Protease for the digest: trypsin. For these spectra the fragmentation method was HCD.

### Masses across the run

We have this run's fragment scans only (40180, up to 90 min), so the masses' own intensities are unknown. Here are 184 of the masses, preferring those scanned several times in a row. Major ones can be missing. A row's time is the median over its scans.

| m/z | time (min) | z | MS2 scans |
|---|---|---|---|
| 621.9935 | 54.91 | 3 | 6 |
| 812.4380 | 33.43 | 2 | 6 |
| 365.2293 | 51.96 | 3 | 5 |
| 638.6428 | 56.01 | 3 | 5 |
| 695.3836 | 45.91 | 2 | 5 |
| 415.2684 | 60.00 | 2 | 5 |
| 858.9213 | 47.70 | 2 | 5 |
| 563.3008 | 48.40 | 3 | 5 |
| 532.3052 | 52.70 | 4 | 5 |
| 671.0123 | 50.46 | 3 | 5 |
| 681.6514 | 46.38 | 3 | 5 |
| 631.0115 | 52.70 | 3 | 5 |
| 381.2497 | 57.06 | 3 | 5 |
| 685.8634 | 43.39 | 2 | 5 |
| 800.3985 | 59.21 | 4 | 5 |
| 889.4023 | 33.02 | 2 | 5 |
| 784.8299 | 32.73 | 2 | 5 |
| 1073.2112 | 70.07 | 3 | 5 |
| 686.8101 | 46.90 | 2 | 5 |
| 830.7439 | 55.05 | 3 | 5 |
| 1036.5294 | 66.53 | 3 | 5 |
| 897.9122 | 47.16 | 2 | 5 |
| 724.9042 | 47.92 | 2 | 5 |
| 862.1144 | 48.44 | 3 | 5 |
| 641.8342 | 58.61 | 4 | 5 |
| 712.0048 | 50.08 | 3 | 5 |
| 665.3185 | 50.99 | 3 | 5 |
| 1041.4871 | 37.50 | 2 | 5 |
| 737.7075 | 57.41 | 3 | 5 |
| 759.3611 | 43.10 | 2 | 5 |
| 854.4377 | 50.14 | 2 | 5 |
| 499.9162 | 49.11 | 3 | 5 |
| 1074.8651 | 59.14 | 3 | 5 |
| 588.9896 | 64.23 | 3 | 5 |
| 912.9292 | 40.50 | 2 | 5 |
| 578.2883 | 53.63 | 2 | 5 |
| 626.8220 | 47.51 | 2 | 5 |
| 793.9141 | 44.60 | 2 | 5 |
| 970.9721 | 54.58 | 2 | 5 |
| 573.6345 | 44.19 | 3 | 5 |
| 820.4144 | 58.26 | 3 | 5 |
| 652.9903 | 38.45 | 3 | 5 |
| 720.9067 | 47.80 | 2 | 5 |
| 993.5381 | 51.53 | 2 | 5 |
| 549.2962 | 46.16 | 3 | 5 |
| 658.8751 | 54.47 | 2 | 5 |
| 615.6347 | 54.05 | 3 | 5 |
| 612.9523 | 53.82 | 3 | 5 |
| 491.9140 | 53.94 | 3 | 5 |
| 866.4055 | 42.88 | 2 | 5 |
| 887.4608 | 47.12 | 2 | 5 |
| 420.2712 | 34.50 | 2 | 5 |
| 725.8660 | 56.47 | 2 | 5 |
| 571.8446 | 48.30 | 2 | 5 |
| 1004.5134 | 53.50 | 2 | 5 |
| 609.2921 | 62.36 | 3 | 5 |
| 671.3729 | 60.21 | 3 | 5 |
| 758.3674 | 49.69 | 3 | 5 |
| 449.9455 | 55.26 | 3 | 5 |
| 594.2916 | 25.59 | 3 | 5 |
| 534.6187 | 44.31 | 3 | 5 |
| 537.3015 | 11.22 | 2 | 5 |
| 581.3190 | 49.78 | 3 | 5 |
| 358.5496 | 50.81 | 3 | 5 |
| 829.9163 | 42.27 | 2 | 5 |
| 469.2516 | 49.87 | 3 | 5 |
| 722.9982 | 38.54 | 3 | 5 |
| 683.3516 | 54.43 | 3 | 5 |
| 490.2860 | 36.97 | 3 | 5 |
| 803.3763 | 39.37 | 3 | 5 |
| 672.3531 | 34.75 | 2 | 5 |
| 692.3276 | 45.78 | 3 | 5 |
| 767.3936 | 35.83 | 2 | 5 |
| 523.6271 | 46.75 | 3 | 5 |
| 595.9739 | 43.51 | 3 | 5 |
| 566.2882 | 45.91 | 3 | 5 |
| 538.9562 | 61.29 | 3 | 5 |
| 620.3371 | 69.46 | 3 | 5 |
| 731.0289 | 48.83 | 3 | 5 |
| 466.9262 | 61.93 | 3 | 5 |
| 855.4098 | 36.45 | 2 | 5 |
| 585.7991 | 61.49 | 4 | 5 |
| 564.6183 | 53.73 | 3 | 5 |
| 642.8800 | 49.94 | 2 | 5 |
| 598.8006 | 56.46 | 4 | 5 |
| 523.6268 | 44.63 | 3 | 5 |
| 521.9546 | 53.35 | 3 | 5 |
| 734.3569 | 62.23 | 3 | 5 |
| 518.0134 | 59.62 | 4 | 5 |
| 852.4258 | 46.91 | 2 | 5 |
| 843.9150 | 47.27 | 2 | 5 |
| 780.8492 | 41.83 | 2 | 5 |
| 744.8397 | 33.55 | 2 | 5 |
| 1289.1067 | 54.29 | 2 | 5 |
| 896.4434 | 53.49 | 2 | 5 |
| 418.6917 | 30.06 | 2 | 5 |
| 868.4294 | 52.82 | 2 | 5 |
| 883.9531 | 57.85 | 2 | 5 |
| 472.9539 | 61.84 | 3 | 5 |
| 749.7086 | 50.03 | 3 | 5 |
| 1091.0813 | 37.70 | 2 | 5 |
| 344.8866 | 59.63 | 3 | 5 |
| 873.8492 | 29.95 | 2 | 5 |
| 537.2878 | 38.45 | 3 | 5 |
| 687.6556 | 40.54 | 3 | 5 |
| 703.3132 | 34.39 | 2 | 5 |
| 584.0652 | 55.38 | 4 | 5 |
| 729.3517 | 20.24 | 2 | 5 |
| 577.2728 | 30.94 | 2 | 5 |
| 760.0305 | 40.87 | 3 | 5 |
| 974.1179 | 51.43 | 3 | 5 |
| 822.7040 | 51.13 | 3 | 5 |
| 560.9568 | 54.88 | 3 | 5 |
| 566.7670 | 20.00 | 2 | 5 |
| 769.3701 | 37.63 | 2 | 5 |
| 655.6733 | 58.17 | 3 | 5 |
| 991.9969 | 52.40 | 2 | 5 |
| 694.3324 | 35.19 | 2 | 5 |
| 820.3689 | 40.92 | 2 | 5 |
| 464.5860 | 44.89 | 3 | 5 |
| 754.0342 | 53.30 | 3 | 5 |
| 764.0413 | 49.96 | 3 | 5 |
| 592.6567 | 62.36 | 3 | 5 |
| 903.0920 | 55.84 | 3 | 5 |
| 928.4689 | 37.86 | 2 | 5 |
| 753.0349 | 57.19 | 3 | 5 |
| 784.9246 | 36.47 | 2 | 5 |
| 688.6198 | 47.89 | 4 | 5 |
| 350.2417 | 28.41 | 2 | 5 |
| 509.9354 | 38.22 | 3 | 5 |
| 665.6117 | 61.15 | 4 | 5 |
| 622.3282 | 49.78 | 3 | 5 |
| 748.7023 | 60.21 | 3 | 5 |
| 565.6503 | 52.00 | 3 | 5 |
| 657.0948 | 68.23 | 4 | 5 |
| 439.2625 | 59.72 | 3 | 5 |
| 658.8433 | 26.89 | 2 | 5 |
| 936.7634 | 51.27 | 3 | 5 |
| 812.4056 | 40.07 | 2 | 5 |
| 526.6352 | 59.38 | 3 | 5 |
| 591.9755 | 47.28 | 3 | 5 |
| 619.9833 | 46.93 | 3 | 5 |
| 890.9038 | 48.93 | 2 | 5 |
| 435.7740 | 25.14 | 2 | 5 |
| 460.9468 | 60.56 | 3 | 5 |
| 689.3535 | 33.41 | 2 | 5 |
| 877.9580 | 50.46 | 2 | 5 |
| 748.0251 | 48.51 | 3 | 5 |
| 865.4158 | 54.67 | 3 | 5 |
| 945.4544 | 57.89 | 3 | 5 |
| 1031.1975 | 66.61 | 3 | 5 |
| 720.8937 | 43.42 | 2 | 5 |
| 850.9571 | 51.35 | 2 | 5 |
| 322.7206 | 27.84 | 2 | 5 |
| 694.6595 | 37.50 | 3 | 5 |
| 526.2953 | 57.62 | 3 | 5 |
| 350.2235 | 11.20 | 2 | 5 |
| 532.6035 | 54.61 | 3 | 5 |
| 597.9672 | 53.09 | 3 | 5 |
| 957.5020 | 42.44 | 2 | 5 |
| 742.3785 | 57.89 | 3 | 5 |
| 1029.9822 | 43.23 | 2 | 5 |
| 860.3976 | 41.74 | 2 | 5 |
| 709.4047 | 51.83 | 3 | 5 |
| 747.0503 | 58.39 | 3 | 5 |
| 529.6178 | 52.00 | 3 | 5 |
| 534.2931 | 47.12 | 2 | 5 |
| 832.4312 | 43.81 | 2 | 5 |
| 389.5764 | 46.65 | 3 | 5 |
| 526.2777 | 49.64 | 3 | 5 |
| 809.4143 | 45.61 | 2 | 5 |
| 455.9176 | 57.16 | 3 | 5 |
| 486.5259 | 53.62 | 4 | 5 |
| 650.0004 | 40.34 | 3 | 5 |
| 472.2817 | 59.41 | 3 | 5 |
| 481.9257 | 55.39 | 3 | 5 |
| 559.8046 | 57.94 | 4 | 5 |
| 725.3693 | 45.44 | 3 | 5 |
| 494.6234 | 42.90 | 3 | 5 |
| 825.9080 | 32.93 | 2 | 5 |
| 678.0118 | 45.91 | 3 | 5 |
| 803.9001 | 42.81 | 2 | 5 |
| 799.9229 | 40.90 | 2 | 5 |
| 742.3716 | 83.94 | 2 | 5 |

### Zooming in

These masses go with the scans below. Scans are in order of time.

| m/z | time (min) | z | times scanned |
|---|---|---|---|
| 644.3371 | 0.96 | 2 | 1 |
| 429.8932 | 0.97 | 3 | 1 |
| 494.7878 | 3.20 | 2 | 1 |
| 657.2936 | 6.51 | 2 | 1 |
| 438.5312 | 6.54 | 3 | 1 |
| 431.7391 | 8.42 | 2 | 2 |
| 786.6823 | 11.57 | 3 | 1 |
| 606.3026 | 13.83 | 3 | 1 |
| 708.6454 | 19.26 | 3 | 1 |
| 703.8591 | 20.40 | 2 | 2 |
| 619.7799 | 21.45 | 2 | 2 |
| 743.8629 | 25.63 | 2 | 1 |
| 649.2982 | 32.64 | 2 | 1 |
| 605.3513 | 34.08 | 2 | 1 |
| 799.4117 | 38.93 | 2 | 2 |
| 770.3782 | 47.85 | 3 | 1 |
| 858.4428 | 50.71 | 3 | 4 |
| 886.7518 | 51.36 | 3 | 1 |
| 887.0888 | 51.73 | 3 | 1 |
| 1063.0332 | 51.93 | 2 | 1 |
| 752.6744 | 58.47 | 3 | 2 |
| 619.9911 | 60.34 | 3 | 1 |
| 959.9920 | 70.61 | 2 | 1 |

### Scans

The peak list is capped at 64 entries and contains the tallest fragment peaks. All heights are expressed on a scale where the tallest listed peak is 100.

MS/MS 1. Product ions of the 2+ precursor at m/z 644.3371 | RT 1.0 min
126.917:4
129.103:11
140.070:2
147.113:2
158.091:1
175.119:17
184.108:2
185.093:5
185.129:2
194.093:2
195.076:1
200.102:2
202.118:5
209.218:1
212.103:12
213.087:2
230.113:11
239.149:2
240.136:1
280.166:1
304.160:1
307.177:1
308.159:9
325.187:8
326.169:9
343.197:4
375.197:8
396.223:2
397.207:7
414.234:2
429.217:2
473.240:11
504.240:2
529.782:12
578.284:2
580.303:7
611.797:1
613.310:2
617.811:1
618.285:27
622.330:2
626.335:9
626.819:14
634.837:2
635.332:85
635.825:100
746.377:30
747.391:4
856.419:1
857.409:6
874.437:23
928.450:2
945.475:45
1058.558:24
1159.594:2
Explained peaks: 175.119 [y1], 304.160 [y2], 375.197 [y3], 504.240 [y4], 618.285 [y5], 746.377 [y6], 874.437 [y7], 945.475 [y8], 473.240 [y8²⁺], 1058.558 [y9], 529.782 [y9²⁺], 1159.594 [y10], 580.303 [y10²⁺], 230.113 [b2], 343.197 [b3], 414.234 [b4], 158.091 [y1-NH3], 856.419 [y7-H2O], 857.409 [y7-NH3], 928.450 [y8-NH3], 212.103 [b2-H2O], 213.087 [b2-NH3], 325.187 [b3-H2O], 326.169 [b3-NH3], 396.223 [b4-H2O], 397.207 [b4-NH3], 202.118 [a2], 635.332 [prec-H2O²⁺], 635.825 [prec-NH3²⁺], 185.129 [int(IA)], 200.102 [int(AQ)]
Sequences that fit:
#1 QTIAQKNEAER [99%]

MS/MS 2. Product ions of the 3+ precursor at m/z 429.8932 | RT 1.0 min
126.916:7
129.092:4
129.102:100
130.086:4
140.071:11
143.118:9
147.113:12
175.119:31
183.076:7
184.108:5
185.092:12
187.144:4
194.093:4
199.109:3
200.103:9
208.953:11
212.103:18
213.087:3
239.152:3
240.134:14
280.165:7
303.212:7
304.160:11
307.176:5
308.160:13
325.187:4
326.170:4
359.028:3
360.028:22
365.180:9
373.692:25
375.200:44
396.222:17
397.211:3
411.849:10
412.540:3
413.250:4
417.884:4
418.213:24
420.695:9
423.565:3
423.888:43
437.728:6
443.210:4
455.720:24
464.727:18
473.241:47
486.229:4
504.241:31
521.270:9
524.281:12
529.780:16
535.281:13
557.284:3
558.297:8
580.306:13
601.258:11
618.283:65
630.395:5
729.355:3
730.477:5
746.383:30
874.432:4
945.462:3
The same neutral mass as scan 1, in a different charge state and at about the same time. Shared peaks include scan 1's y4, y5, y6, y7, y8, y8²⁺, y9²⁺ and y10²⁺.
Explained peaks: 175.119 [y1], 304.160 [y2], 375.200 [y3], 504.241 [y4], 618.283 [y5], 746.383 [y6], 373.692 [y6²⁺], 874.432 [y7], 437.728 [y7²⁺], 945.462 [y8], 473.241 [y8²⁺], 529.780 [y9²⁺], 580.306 [y10²⁺], 557.284 [b10²⁺], 486.229 [y4-H2O], 601.258 [y5-NH3], 729.355 [y6-NH3], 365.180 [y6-NH3²⁺], 464.727 [y8-NH3²⁺], 521.270 [y9-NH3²⁺], 212.103 [b2-H2O], 213.087 [b2-NH3], 325.187 [b3-H2O], 326.170 [b3-NH3], 396.222 [b4-H2O], 397.211 [b4-NH3], 524.281 [b5-H2O], 423.888 [prec-H2O³⁺], 200.103 [int(AQ)]
Sequences that fit:
#1 QTIAQKNEAER [99%]

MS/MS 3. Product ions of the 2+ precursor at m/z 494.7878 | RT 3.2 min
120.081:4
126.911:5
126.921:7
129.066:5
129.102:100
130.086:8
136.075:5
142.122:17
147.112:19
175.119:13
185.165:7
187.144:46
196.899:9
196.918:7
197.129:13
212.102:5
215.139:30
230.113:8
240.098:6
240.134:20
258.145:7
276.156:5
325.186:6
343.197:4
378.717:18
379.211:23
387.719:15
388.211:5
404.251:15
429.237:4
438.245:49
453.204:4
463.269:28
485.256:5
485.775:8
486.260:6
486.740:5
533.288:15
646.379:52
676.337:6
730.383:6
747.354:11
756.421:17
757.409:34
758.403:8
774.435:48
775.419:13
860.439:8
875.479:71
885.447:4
Explained peaks: 147.112 [y1], 276.156 [y2], 404.251 [y3], 533.288 [y4], 646.379 [y5], 774.435 [y6], 387.719 [y6²⁺], 875.479 [y7], 438.245 [y7²⁺], 215.139 [b2], 343.197 [b3], 129.102 [y1-H2O], 130.086 [y1-NH3], 258.145 [y2-H2O], 756.421 [y6-H2O], 757.409 [y6-NH3], 378.717 [y6-H2O²⁺], 379.211 [y6-NH3²⁺], 429.237 [y7-H2O²⁺], 197.129 [b2-H2O], 325.186 [b3-H2O], 187.144 [a2], 485.775 [prec-H2O²⁺], 212.102 [int(TQ-H2O)], 230.113 [int(TQ)]
Sequences that fit:
#1 ITQLEKEK [99%]

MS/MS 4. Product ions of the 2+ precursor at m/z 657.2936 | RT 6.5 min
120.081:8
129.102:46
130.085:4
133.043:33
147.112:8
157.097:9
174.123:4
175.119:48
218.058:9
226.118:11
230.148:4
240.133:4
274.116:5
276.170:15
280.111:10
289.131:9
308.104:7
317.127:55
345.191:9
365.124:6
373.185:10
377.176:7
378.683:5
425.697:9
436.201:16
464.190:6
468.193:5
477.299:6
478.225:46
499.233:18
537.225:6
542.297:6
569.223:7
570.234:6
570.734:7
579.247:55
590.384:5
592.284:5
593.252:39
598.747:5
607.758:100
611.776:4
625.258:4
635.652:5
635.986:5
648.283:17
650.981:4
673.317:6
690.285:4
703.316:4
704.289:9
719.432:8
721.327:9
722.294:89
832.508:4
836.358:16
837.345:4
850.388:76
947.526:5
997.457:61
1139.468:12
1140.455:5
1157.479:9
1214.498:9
Explained peaks: 175.119 [y1], 377.176 [y3], 478.225 [y4], 593.252 [y5], 722.294 [y6], 850.388 [y7], 425.697 [y7²⁺], 997.457 [y8], 499.233 [y8²⁺], 1157.479 [y9], 579.247 [y9²⁺], 1214.498 [y10], 607.758 [y10²⁺], 157.097 [b2], 317.127 [b3], 464.190 [b4], 592.284 [b5], 721.327 [b6], 836.358 [b7], 1139.468 [b10], 570.234 [b10²⁺], 704.289 [y6-H2O], 1140.455 [y9-NH3], 570.734 [y9-NH3²⁺], 598.747 [y10-H2O²⁺], 703.316 [b6-H2O], 129.102 [a2], 289.131 [a3], 436.201 [a4], 648.283 [prec-H2O²⁺], 218.058 [int(GC[Carbamidomethyl])], 276.170 [int(FK)], 280.111 [int(C[Carbamidomethyl]F-CO)], 308.104 [int(C[Carbamidomethyl]F)], 365.124 [int(GC[Carbamidomethyl]F)], 120.081 [immonium F], 133.043 [immonium C(cam)]
Sequences that fit:
#1 VGC[Carbamidomethyl]FKEDTSDR [99%]

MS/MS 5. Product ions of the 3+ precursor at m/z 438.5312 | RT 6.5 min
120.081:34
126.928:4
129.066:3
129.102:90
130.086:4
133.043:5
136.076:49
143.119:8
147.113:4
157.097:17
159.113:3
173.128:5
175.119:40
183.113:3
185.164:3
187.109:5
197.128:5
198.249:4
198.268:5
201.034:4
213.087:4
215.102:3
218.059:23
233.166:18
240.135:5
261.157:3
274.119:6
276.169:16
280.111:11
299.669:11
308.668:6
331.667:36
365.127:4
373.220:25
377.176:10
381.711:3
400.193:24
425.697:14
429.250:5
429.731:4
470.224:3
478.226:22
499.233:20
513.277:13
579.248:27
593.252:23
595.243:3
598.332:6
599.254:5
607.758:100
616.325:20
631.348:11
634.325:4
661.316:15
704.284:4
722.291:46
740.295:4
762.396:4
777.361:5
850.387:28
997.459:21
The same neutral mass as scan 4, in a different charge state and at about the same time. Recurring here: scan 4's y5, y6, y7, y7²⁺, y8, y8²⁺, y9²⁺ and y10²⁺.
Explained peaks: 175.119 [y1], 377.176 [y3], 478.226 [y4], 593.252 [y5], 722.291 [y6], 850.387 [y7], 425.697 [y7²⁺], 997.459 [y8], 499.233 [y8²⁺], 579.248 [y9²⁺], 607.758 [y10²⁺], 157.097 [b2], 704.284 [y6-H2O], 129.102 [a2], 218.059 [int(GC[Carbamidomethyl])], 276.169 [int(FK)], 365.127 [int(GC[Carbamidomethyl]F)], 120.081 [immonium F], 133.043 [immonium C(cam)]
Sequences that fit:
#1 VGC[Carbamidomethyl]FKEDTSDR [99%]

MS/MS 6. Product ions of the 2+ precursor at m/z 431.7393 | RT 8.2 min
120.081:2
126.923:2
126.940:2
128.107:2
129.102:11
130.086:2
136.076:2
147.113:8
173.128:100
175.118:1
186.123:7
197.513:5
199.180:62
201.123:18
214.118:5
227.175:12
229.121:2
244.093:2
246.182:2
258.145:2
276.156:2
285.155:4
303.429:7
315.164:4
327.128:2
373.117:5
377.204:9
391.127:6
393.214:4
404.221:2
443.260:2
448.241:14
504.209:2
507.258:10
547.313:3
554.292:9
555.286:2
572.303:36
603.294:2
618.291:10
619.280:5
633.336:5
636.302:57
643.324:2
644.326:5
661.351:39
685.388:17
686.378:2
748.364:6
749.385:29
Explained peaks: 147.113 [y1], 246.182 [y2], 393.214 [y3], 507.258 [y4], 636.302 [y5], 749.385 [y6], 227.175 [b2], 129.102 [y1-H2O], 130.086 [y1-NH3], 443.260 [y4-CH4SO], 572.303 [y5-CH4SO], 618.291 [y5-H2O], 619.280 [y5-NH3], 685.388 [y6-CH4SO], 199.180 [a2], 373.117 [int(ENM[Oxidation]-H2O)], 391.127 [int(ENM[Oxidation])], 504.209 [int(IENM[Oxidation])]
Sequences that fit:
#1 IIENM[Oxidation]VK [98%]

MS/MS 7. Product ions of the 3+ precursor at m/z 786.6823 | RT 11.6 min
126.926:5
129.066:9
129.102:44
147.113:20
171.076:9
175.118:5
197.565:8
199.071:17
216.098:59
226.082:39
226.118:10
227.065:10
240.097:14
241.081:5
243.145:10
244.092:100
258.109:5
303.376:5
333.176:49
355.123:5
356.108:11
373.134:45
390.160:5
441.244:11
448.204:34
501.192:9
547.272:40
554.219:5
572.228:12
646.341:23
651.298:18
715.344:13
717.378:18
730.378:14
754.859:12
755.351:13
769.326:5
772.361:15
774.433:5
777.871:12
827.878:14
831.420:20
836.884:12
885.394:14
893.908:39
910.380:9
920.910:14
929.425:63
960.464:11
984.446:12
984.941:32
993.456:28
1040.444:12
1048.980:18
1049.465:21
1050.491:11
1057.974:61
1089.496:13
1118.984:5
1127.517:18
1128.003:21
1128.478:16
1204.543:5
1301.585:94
Explained peaks: 147.113 [y1], 333.176 [y3], 448.204 [y4], 547.272 [y5], 646.341 [y6], 717.378 [y7], 831.420 [y8], 960.464 [y9], 1089.496 [y10], 1204.543 [y11], 1301.585 [y12], 651.298 [y12²⁺], 715.344 [y13²⁺], 772.361 [y14²⁺], 836.884 [y15²⁺], 893.908 [y16²⁺], 929.425 [y17²⁺], 993.456 [y18²⁺], 1057.974 [y19²⁺], 244.092 [b2], 373.134 [b3], 501.192 [b4], 572.228 [b5], 129.102 [y1-H2O], 827.878 [y15-H2O²⁺], 885.394 [y16-NH3²⁺], 920.910 [y17-NH3²⁺], 984.446 [y18-H2O²⁺], 984.941 [y18-NH3²⁺], 1048.980 [y19-H2O²⁺], 1049.465 [y19-NH3²⁺], 226.082 [b2-H2O], 227.065 [b2-NH3], 355.123 [b3-H2O], 356.108 [b3-NH3], 554.219 [b5-H2O], 216.098 [a2], 240.097 [int(EQ-H2O)], 243.145 [int(NK)], 258.109 [int(EQ)]
Sequences that fit:
#1 NEEQANENKPDEENAVVDGEK [99%]

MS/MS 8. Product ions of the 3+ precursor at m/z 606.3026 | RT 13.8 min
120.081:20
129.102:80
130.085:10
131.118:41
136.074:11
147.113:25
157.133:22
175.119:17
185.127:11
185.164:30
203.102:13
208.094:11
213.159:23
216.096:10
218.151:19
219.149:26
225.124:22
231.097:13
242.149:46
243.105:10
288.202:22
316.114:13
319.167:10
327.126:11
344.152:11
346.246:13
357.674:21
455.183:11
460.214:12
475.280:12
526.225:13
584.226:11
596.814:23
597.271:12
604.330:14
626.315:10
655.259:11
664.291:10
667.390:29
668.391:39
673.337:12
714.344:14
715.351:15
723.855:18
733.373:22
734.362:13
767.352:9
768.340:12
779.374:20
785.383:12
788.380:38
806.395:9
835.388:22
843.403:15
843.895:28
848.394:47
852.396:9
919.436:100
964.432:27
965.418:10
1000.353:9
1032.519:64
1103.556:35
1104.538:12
Explained peaks: 147.113 [y1], 218.151 [y2], 346.246 [y3], 475.280 [y4], 604.330 [y5], 733.373 [y6], 848.394 [y7], 919.436 [y8], 460.214 [y8²⁺], 1032.519 [y9], 1103.556 [y10], 673.337 [y12²⁺], 723.855 [y13²⁺], 788.380 [y14²⁺], 852.396 [y15²⁺], 242.149 [b2], 714.344 [b6], 785.383 [b7], 129.102 [y1-H2O], 130.085 [y1-NH3], 715.351 [y6-H2O], 779.374 [y14-H2O²⁺], 843.403 [y15-H2O²⁺], 843.895 [y15-NH3²⁺], 225.124 [b2-NH3], 768.340 [b7-NH3], 157.133 [int(AL-CO)], 185.127 [int(AL)], 203.102 [int(ET-CO)], 216.096 [int(TN)], 231.097 [int(ET)], 316.114 [int(ADE)]
Sequences that fit:
#1 LQETNQALADEEEKAK [99%]

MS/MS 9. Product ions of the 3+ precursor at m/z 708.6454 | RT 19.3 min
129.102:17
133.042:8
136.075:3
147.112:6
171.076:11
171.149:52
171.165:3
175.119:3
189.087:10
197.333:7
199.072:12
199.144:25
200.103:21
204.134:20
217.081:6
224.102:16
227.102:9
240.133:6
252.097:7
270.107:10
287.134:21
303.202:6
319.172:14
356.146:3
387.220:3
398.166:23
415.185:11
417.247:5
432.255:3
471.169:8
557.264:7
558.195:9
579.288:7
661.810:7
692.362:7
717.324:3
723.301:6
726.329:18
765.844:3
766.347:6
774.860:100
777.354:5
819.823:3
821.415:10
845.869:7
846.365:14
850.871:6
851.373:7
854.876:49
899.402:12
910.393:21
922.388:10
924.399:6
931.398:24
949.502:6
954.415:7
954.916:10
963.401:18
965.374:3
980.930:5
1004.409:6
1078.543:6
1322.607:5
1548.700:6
Explained peaks: 147.112 [y1], 204.134 [y2], 303.202 [y3], 417.247 [y4], 692.362 [y6], 821.415 [y7], 949.502 [y8], 1078.543 [y9], 1322.607 [y11], 661.810 [y11²⁺], 726.329 [y12²⁺], 1548.700 [y13], 774.860 [y13²⁺], 854.876 [y14²⁺], 954.415 [y16²⁺], 217.081 [b2], 129.102 [y1-H2O], 717.324 [y12-H2O²⁺], 765.844 [y13-H2O²⁺], 766.347 [y13-NH3²⁺], 845.869 [y14-H2O²⁺], 846.365 [y14-NH3²⁺], 910.393 [y15-NH3²⁺], 199.072 [b2-H2O], 270.107 [b3-H2O], 398.166 [b4-H2O], 558.195 [b5-H2O], 189.087 [a2], 200.103 [int(AQ)], 227.102 [int(PE)], 287.134 [int(SAQ)], 356.146 [int(PEE)], 471.169 [int(PEED)], 133.042 [immonium C(cam)], 954.916 [y16²⁺ isotope]
Sequences that fit:
#1 ESAQC[Carbamidomethyl]PEEDEKEFQNVGK [99%]

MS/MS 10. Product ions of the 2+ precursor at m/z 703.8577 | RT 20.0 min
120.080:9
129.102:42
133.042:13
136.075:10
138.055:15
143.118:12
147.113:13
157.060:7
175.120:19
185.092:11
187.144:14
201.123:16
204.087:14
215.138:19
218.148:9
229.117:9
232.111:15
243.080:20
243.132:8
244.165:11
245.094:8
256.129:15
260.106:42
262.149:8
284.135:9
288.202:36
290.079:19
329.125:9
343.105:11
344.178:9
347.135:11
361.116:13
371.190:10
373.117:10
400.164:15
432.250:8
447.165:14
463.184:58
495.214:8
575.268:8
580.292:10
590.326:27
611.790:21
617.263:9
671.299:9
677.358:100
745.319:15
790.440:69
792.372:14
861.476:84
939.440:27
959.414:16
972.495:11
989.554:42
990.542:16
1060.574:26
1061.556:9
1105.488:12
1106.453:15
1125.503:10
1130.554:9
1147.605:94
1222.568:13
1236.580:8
Explained peaks: 175.120 [y1], 288.202 [y2], 590.326 [y6], 677.358 [y7], 790.440 [y8], 861.476 [y9], 1060.574 [y11], 1147.605 [y12], 260.106 [b2], 347.135 [b3], 329.125 [b3-H2O], 400.164 [b4-H2O], 232.111 [a2], 201.123 [int(IS)], 447.165 [int(C[Carbamidomethyl]SAQ)], 133.042 [immonium C(cam)]
Sequences that fit:
#1 VC[Carbamidomethyl]SAQAISGTGSLR [99%]

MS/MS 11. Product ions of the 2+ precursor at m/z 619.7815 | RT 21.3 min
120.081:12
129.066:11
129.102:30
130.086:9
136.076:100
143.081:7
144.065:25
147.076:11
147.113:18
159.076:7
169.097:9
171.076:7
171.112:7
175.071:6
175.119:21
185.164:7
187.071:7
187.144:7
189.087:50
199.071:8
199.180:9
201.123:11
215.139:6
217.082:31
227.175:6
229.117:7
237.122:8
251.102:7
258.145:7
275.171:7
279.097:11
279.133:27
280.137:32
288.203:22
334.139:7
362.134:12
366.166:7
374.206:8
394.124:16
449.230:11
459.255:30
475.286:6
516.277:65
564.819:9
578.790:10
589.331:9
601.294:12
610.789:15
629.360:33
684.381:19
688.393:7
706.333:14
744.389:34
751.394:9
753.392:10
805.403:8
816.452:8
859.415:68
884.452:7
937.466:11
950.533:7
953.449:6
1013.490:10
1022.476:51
Explained peaks: 147.113 [y1], 275.171 [y2], 459.255 [y4], 516.277 [y5], 629.360 [y6], 744.389 [y7], 859.415 [y8], 1022.476 [y9], 217.082 [b2], 129.102 [y1-H2O], 130.086 [y1-NH3], 258.145 [y2-NH3], 199.071 [b2-H2O], 362.134 [b3-H2O], 189.087 [a2], 171.112 [int(LG)], 201.123 [int(DL-CO)], 229.117 [int(DL)], 251.102 [int(YD-CO)], 279.097 [int(YD)], 394.124 [int(YDD)], 136.076 [immonium Y]
Sequences that fit:
#1 DTYDDLGPSQK [99%]

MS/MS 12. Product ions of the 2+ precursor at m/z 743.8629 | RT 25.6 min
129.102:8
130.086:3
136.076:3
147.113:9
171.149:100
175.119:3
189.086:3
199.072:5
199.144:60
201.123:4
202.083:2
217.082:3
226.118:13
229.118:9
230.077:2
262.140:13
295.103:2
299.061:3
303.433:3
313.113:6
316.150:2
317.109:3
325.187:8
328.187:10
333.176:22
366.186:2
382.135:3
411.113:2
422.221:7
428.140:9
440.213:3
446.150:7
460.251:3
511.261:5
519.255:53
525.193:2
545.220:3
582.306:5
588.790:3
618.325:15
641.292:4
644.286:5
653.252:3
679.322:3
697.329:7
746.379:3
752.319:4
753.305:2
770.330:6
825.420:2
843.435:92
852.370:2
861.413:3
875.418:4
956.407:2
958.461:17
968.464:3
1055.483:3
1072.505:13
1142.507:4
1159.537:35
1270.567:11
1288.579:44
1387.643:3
Explained peaks: 147.113 [y1], 262.140 [y2], 333.176 [y3], 519.255 [y4], 618.325 [y5], 746.379 [y6], 843.435 [y7], 422.221 [y7²⁺], 958.461 [y8], 1072.505 [y9], 1159.537 [y10], 1288.579 [y11], 1387.643 [y12], 199.144 [b2], 328.187 [b3], 644.286 [b6], 968.464 [b9], 129.102 [y1-H2O], 130.086 [y1-NH3], 316.150 [y3-NH3], 825.420 [y7-H2O], 1055.483 [y9-NH3], 1142.507 [y10-NH3], 1270.567 [y11-H2O], 852.370 [b8-NH3], 171.149 [a2], 189.086 [int(ES-CO)], 199.072 [int(ES-H2O)], 201.123 [int(VE-CO)], 202.083 [int(SN)], 217.082 [int(ES)], 226.118 [int(PQ)], 229.118 [int(VE)], 230.077 [int(ND)], 317.109 [int(SND)], 325.187 [int(PQV)], 440.213 [int(DPQV)], 446.150 [int(ESND)], 582.306 [int(PQVWA)], 697.329 [int(PQVWAD)]
Sequences that fit:
#1 VVESNDPQVWADK [99%]

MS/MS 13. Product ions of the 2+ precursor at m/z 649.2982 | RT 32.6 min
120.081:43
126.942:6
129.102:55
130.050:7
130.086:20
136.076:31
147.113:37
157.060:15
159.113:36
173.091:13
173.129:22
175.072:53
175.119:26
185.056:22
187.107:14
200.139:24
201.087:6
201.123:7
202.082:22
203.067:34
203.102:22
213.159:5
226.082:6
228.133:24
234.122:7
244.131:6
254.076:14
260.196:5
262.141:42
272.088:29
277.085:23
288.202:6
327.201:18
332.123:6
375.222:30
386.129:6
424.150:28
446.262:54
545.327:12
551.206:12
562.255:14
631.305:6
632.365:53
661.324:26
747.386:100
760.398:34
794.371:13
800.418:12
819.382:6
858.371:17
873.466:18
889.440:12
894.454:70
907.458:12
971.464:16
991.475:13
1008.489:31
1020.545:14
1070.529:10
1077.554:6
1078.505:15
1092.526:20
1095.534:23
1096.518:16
Explained peaks: 147.113 [y1], 262.141 [y2], 375.222 [y3], 446.262 [y4], 545.327 [y5], 632.365 [y6], 747.386 [y7], 894.454 [y8], 1008.489 [y9], 1095.534 [y10], 203.067 [b2], 551.206 [b5], 129.102 [y1-H2O], 130.086 [y1-NH3], 244.131 [y2-H2O], 991.475 [y9-NH3], 1078.505 [y10-NH3], 185.056 [b2-H2O], 272.088 [b3-H2O], 386.129 [b4-H2O], 175.072 [a2], 159.113 [int(SV-CO)], 187.107 [int(SV)], 202.082 [int(SN)], 120.081 [immonium F]
Sequences that fit:
#1 DSSNFDSVALDK [99%]

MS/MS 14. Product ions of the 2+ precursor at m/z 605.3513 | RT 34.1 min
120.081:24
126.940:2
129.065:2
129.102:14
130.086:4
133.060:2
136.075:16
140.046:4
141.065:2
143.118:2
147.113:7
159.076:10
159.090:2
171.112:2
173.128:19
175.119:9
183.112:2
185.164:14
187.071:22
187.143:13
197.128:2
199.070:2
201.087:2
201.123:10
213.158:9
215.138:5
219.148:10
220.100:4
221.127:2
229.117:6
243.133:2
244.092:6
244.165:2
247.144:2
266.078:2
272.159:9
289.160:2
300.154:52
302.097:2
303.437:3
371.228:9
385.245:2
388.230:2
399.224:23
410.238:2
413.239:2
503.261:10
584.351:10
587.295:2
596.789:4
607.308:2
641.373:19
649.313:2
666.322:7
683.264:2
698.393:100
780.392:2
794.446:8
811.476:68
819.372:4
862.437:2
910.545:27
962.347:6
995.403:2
Explained peaks: 175.119 [y1], 289.160 [y2], 388.230 [y3], 584.351 [y5], 641.373 [y6], 698.393 [y7], 811.476 [y8], 910.545 [y9], 187.071 [b2], 300.154 [b3], 399.224 [b4], 794.446 [y8-NH3], 159.076 [a2], 272.159 [a3], 371.228 [a4], 143.118 [int(IG-CO)], 171.112 [int(IG)], 185.164 [int(IV-CO)], 197.128 [int(PV)], 213.158 [int(IV)], 215.138 [int(EI-CO)], 243.133 [int(EI)], 410.238 [int(PVVN)]
Sequences that fit:
#1 GEIVIGGPVVNR [99%]

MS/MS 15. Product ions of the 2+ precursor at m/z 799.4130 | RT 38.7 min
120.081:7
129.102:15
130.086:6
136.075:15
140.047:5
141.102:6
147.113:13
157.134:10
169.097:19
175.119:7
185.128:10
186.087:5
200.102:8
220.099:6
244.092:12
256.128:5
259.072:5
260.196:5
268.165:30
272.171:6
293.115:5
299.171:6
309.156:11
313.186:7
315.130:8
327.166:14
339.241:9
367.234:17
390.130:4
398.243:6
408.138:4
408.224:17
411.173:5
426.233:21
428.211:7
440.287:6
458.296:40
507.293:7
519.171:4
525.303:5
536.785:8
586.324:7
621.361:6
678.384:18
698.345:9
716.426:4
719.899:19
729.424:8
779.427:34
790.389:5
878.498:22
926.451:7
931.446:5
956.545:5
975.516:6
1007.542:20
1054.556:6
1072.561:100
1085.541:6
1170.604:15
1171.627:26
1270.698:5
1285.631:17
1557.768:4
Explained peaks: 147.113 [y1], 260.196 [y2], 458.296 [y4], 621.361 [y5], 678.384 [y6], 779.427 [y7], 878.498 [y8], 1007.542 [y9], 1170.604 [y10], 1285.631 [y11], 185.128 [b2], 313.186 [b3], 428.211 [b4], 129.102 [y1-H2O], 130.086 [y1-NH3], 440.287 [y4-H2O], 698.345 [y12-H2O²⁺], 157.134 [a2], 315.130 [int(AQD)], 390.130 [int(DYE-H2O)], 408.138 [int(DYE)], 136.075 [immonium Y]
Sequences that fit:
#1 LAQDYEVTGYPTLK [99%]

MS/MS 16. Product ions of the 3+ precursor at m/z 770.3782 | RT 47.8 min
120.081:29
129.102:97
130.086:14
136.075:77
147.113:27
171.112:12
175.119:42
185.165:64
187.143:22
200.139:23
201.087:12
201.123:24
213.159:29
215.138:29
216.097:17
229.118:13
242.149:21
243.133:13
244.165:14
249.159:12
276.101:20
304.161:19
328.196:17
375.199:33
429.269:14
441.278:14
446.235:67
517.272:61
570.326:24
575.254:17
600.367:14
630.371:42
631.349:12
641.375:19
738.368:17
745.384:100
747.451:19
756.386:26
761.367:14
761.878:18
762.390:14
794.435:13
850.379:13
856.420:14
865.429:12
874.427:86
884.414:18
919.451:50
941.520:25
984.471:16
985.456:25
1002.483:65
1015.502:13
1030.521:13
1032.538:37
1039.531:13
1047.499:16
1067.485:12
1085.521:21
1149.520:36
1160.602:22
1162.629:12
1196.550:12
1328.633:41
Explained peaks: 175.119 [y1], 304.161 [y2], 375.199 [y3], 446.235 [y4], 517.272 [y5], 745.384 [y7], 874.427 [y8], 1002.483 [y9], 1149.520 [y10], 200.139 [b2], 328.196 [b3], 441.278 [b4], 570.326 [b5], 756.386 [b7], 919.451 [b8], 1032.538 [b9], 1160.602 [b10], 856.420 [y8-H2O], 984.471 [y9-H2O], 985.456 [y9-NH3], 1085.521 [y10-CH4SO], 1015.502 [b9-NH3], 201.087 [int(EA)], 201.123 [int(DL-CO)], 215.138 [int(LE-CO)], 229.118 [int(DL)], 242.149 [int(QL)], 243.133 [int(LE)], 276.101 [int(QM[Oxidation])], 136.075 [immonium Y]
Sequences that fit:
#1 AKQLEADYLQM[Oxidation]QEDLAAAER [99%]

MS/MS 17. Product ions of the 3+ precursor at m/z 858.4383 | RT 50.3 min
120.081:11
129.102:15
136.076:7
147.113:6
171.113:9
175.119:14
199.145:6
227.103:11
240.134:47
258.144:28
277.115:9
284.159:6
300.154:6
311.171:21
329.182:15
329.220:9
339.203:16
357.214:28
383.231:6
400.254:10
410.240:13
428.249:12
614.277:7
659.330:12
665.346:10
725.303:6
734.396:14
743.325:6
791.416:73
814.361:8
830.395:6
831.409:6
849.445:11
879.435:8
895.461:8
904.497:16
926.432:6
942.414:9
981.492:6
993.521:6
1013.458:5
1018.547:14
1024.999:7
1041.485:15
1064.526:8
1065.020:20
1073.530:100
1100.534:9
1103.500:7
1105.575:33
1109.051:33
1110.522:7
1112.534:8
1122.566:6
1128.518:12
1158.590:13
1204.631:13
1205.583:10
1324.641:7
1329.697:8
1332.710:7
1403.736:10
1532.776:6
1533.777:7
Explained peaks: 175.119 [y1], 734.396 [y7], 791.416 [y8], 904.497 [y9], 1018.547 [y10], 1105.575 [y11], 1204.631 [y12], 1332.710 [y13], 1403.736 [y14], 1532.776 [y15], 895.461 [y17²⁺], 981.492 [y19²⁺], 1024.999 [y20²⁺], 1073.530 [y21²⁺], 1109.051 [y22²⁺], 1158.590 [y23²⁺], 258.144 [b3], 357.214 [b4], 428.249 [b5], 1064.526 [y21-H2O²⁺], 1065.020 [y21-NH3²⁺], 1100.534 [y22-NH3²⁺], 240.134 [b3-H2O], 339.203 [b4-H2O], 410.240 [b5-H2O], 329.220 [a4], 400.254 [a5], 171.113 [int(VA)], 199.145 [int(VV)], 311.171 [int(KEA-H2O)], 329.182 [int(KEA)], 614.277 [int(PSGDEK)], 120.081 [immonium F], 1533.777 [y15 isotope]
Sequences that fit:
#1 ASVVAPSGDEKEAQVSNLGGGNFAIR [99%]

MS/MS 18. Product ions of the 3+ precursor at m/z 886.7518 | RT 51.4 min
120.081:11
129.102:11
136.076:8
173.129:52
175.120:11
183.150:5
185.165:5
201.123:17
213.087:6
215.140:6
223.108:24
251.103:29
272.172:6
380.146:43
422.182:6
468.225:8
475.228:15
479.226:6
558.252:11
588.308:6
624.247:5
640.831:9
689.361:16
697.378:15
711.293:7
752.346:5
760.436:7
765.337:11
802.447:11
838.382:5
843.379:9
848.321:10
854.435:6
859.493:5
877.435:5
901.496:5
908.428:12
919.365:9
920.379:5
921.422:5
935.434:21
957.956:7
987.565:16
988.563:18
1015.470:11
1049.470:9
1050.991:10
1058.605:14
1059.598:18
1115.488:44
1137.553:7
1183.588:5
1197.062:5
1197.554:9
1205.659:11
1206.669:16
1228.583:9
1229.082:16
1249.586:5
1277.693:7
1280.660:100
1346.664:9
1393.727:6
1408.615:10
Explained peaks: 175.120 [y1], 838.382 [y8], 935.434 [y9], 468.225 [y9²⁺], 1408.615 [y13], 711.293 [b6], 921.422 [b8], 1049.470 [b9], 1249.586 [b11], 1346.664 [b12], 120.081 [immonium F], 136.076 [immonium Y]
Sequences that fit:
#1 HTTPNC[Carbamidomethyl]PIQLSPDFNPSGGANYNR selected as M+1 [65%]
#2 VAIFFATQGAMDELRDSSGC[Carbamidomethyl]RGGGR [10%]
#3 anything else [25%]
The fragments do not clearly separate these candidates.

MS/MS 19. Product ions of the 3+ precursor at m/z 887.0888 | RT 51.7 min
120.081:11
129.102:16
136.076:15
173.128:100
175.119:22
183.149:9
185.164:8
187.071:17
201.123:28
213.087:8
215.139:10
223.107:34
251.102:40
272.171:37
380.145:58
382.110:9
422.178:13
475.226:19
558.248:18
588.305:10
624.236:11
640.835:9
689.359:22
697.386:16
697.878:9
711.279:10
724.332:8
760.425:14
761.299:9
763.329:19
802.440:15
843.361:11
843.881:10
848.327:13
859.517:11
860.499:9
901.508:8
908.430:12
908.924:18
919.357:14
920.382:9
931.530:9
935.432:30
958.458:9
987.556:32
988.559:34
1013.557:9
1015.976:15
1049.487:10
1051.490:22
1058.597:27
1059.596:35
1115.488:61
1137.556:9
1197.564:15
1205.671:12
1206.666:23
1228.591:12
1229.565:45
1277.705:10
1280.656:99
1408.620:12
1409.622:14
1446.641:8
Explained peaks: 175.119 [y1], 935.432 [y9], 1408.620 [y13], 711.279 [b6], 1049.487 [b9], 120.081 [immonium F], 136.076 [immonium Y], 1409.622 [y13 isotope]
Sequences that fit:
#1 HTTPNC[Carbamidomethyl]PIQLSPDFNPSGGANYNR selected as M+2 [35%]
#2 anything else [65%]

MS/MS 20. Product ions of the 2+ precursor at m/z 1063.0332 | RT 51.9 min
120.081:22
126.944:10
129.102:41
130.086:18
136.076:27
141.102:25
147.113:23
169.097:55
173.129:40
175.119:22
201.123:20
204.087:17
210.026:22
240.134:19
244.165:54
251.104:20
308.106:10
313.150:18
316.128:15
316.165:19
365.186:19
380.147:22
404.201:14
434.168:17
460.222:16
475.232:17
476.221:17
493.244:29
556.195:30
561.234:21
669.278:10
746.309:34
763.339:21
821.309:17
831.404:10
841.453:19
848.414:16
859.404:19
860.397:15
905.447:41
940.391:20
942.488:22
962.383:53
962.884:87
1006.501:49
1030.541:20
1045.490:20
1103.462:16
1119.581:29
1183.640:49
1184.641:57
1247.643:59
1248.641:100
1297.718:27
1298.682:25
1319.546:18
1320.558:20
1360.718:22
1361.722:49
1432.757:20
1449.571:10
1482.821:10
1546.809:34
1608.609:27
Explained peaks: 147.113 [y1], 365.186 [y3], 493.244 [y4], 905.447 [y9], 1006.501 [y10], 1119.581 [y11], 1247.643 [y13], 1360.718 [y14], 316.128 [b4], 763.339 [b8], 129.102 [y1-H2O], 130.086 [y1-NH3], 201.123 [y2-NH3], 475.232 [y4-H2O], 476.221 [y4-NH3], 831.404 [y8-NH3], 841.453 [y9-CH4SO], 1183.640 [y13-CH4SO], 561.234 [b6-NH3], 746.309 [b8-NH3], 859.404 [b9-NH3], 136.076 [immonium Y], 1184.641 [y13-CH4SO isotope], 1248.641 [y13 isotope], 1361.722 [y14 isotope]
Sequences that fit:
#1 GGNSYVNALGALTGGQAVQM[Oxidation]AK selected as M+2 [90%]

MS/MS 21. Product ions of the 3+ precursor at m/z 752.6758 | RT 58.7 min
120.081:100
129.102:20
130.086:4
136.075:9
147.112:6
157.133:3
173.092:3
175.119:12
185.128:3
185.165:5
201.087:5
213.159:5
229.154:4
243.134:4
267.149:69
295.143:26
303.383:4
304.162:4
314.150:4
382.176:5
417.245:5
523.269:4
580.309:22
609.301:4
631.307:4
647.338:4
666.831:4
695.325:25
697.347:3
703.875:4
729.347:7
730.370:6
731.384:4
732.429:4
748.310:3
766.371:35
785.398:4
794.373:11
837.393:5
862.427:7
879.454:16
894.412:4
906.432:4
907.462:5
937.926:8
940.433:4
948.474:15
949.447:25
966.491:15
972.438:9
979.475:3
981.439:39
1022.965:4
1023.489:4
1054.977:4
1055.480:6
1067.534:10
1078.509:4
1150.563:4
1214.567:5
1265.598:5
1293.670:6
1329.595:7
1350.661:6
Explained peaks: 175.119 [y1], 304.162 [y2], 417.245 [y3], 580.309 [y4], 766.371 [y6], 879.454 [y7], 966.491 [y8], 1067.534 [y9], 1214.567 [y10], 1329.595 [y11], 729.347 [y12²⁺], 837.393 [y14²⁺], 894.412 [y15²⁺], 937.926 [y16²⁺], 981.439 [y17²⁺], 1054.977 [y18²⁺], 295.143 [b2], 382.176 [b3], 862.427 [y7-NH3], 948.474 [y8-H2O], 1265.598 [y11-CH4SO], 697.347 [y12-CH4SO²⁺], 949.447 [y17-CH4SO²⁺], 972.438 [y17-H2O²⁺], 267.149 [a2], 157.133 [int(LA-CO)], 185.128 [int(LA)], 243.134 [int(LE)], 120.081 [immonium F], 136.075 [immonium Y], 1055.480 [y18²⁺ isotope]
Sequences that fit:
#1 FFSSNSEKDM[Oxidation]TSLADYLER [98%]

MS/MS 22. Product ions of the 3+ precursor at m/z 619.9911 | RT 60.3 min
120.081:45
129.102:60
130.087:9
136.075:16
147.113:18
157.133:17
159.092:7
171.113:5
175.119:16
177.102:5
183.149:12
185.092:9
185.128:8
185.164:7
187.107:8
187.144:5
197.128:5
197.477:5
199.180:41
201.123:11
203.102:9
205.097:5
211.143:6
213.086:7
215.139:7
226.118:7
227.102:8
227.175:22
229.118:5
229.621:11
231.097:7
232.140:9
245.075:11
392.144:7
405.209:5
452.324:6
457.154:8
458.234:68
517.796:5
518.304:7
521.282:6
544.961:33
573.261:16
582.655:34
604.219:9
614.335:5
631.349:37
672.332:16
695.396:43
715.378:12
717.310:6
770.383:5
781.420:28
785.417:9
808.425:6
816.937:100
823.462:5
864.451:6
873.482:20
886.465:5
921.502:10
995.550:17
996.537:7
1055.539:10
Explained peaks: 175.119 [y1], 232.140 [y2], 458.234 [y4], 229.621 [y4²⁺], 573.261 [y5], 672.332 [y6], 785.417 [y7], 995.550 [y9], 231.097 [b2], 213.086 [b2-H2O], 457.154 [b4-H2O], 604.219 [b5-H2O], 717.310 [b6-H2O], 1055.539 [b9-H2O], 203.102 [a2], 392.144 [int(DEF)], 452.324 [int(LKPI)], 120.081 [immonium F]
Sequences that fit:
#1 ETDEFLKPIIVDPEGR [99%]

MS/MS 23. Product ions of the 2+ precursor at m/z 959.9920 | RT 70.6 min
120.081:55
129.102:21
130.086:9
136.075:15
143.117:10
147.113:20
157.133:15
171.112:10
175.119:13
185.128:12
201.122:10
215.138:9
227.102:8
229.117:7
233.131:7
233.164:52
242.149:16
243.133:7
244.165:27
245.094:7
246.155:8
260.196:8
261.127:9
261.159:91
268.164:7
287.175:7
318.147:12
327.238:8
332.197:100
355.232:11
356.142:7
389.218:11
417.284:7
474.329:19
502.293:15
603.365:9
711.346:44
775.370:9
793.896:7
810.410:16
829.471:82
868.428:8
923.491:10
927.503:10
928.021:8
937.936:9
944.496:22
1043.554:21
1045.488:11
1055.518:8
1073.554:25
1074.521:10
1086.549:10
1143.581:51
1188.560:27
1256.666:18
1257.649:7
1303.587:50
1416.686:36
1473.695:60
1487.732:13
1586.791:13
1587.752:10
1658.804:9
Explained peaks: 147.113 [y1], 260.196 [y2], 474.329 [y4], 603.365 [y5], 829.471 [y7], 944.496 [y8], 1073.554 [y9], 1188.560 [y10], 1303.587 [y11], 1416.686 [y12], 1473.695 [y13], 1586.791 [y14], 793.896 [y14²⁺], 261.159 [b2], 332.197 [b3], 502.293 [b5], 1658.804 [b15], 129.102 [y1-H2O], 130.086 [y1-NH3], 1055.518 [y9-H2O], 233.164 [a2], 143.117 [int(LG-CO)], 157.133 [int(LA-CO)], 171.112 [int(LG)], 185.128 [int(LA)], 201.122 [int(LD-CO)], 215.138 [int(TL)], 227.102 [int(PE)], 229.117 [int(LD)], 242.149 [int(ALG)], 355.232 [int(LALG)], 356.142 [int(PEE)], 120.081 [immonium F]
Sequences that fit:
#1 FLALGLDDEDPEETLLK selected as M+1 [99%]

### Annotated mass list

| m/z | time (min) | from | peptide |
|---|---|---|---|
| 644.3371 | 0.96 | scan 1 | QTIAQKNEAER |
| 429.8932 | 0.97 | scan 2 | QTIAQKNEAER |
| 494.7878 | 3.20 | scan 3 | ITQLEKEK |
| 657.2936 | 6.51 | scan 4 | VGC[Carbamidomethyl]FKEDTSDR |
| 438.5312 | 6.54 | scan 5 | VGC[Carbamidomethyl]FKEDTSDR |
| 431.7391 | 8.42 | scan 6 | IIENM[Oxidation]VK |
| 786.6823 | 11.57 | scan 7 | NEEQANENKPDEENAVVDGEK |
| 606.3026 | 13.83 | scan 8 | LQETNQALADEEEKAK |
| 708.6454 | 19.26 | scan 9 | ESAQC[Carbamidomethyl]PEEDEKEFQNVGK |
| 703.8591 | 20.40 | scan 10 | VC[Carbamidomethyl]SAQAISGTGSLR |
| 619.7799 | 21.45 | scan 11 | DTYDDLGPSQK |
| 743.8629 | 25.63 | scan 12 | VVESNDPQVWADK |
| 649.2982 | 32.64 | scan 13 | DSSNFDSVALDK |
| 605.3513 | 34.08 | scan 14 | GEIVIGGPVVNR |
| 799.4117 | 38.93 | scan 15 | LAQDYEVTGYPTLK |
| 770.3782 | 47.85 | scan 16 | AKQLEADYLQM[Oxidation]QEDLAAAER |
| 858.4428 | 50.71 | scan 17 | ASVVAPSGDEKEAQVSNLGGGNFAIR |
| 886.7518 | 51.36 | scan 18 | HTTPNC[Carbamidomethyl]PIQLSPDFNPSGGANYNR selected as M+1 (uncertain) |
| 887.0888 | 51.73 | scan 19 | HTTPNC[Carbamidomethyl]PIQLSPDFNPSGGANYNR selected as M+2 (only a guess) |
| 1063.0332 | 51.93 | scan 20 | GGNSYVNALGALTGGQAVQM[Oxidation]AK selected as M+2 |
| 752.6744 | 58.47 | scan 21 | FFSSNSEKDM[Oxidation]TSLADYLER |
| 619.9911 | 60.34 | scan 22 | ETDEFLKPIIVDPEGR |
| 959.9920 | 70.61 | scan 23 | FLALGLDDEDPEETLLK selected as M+1 |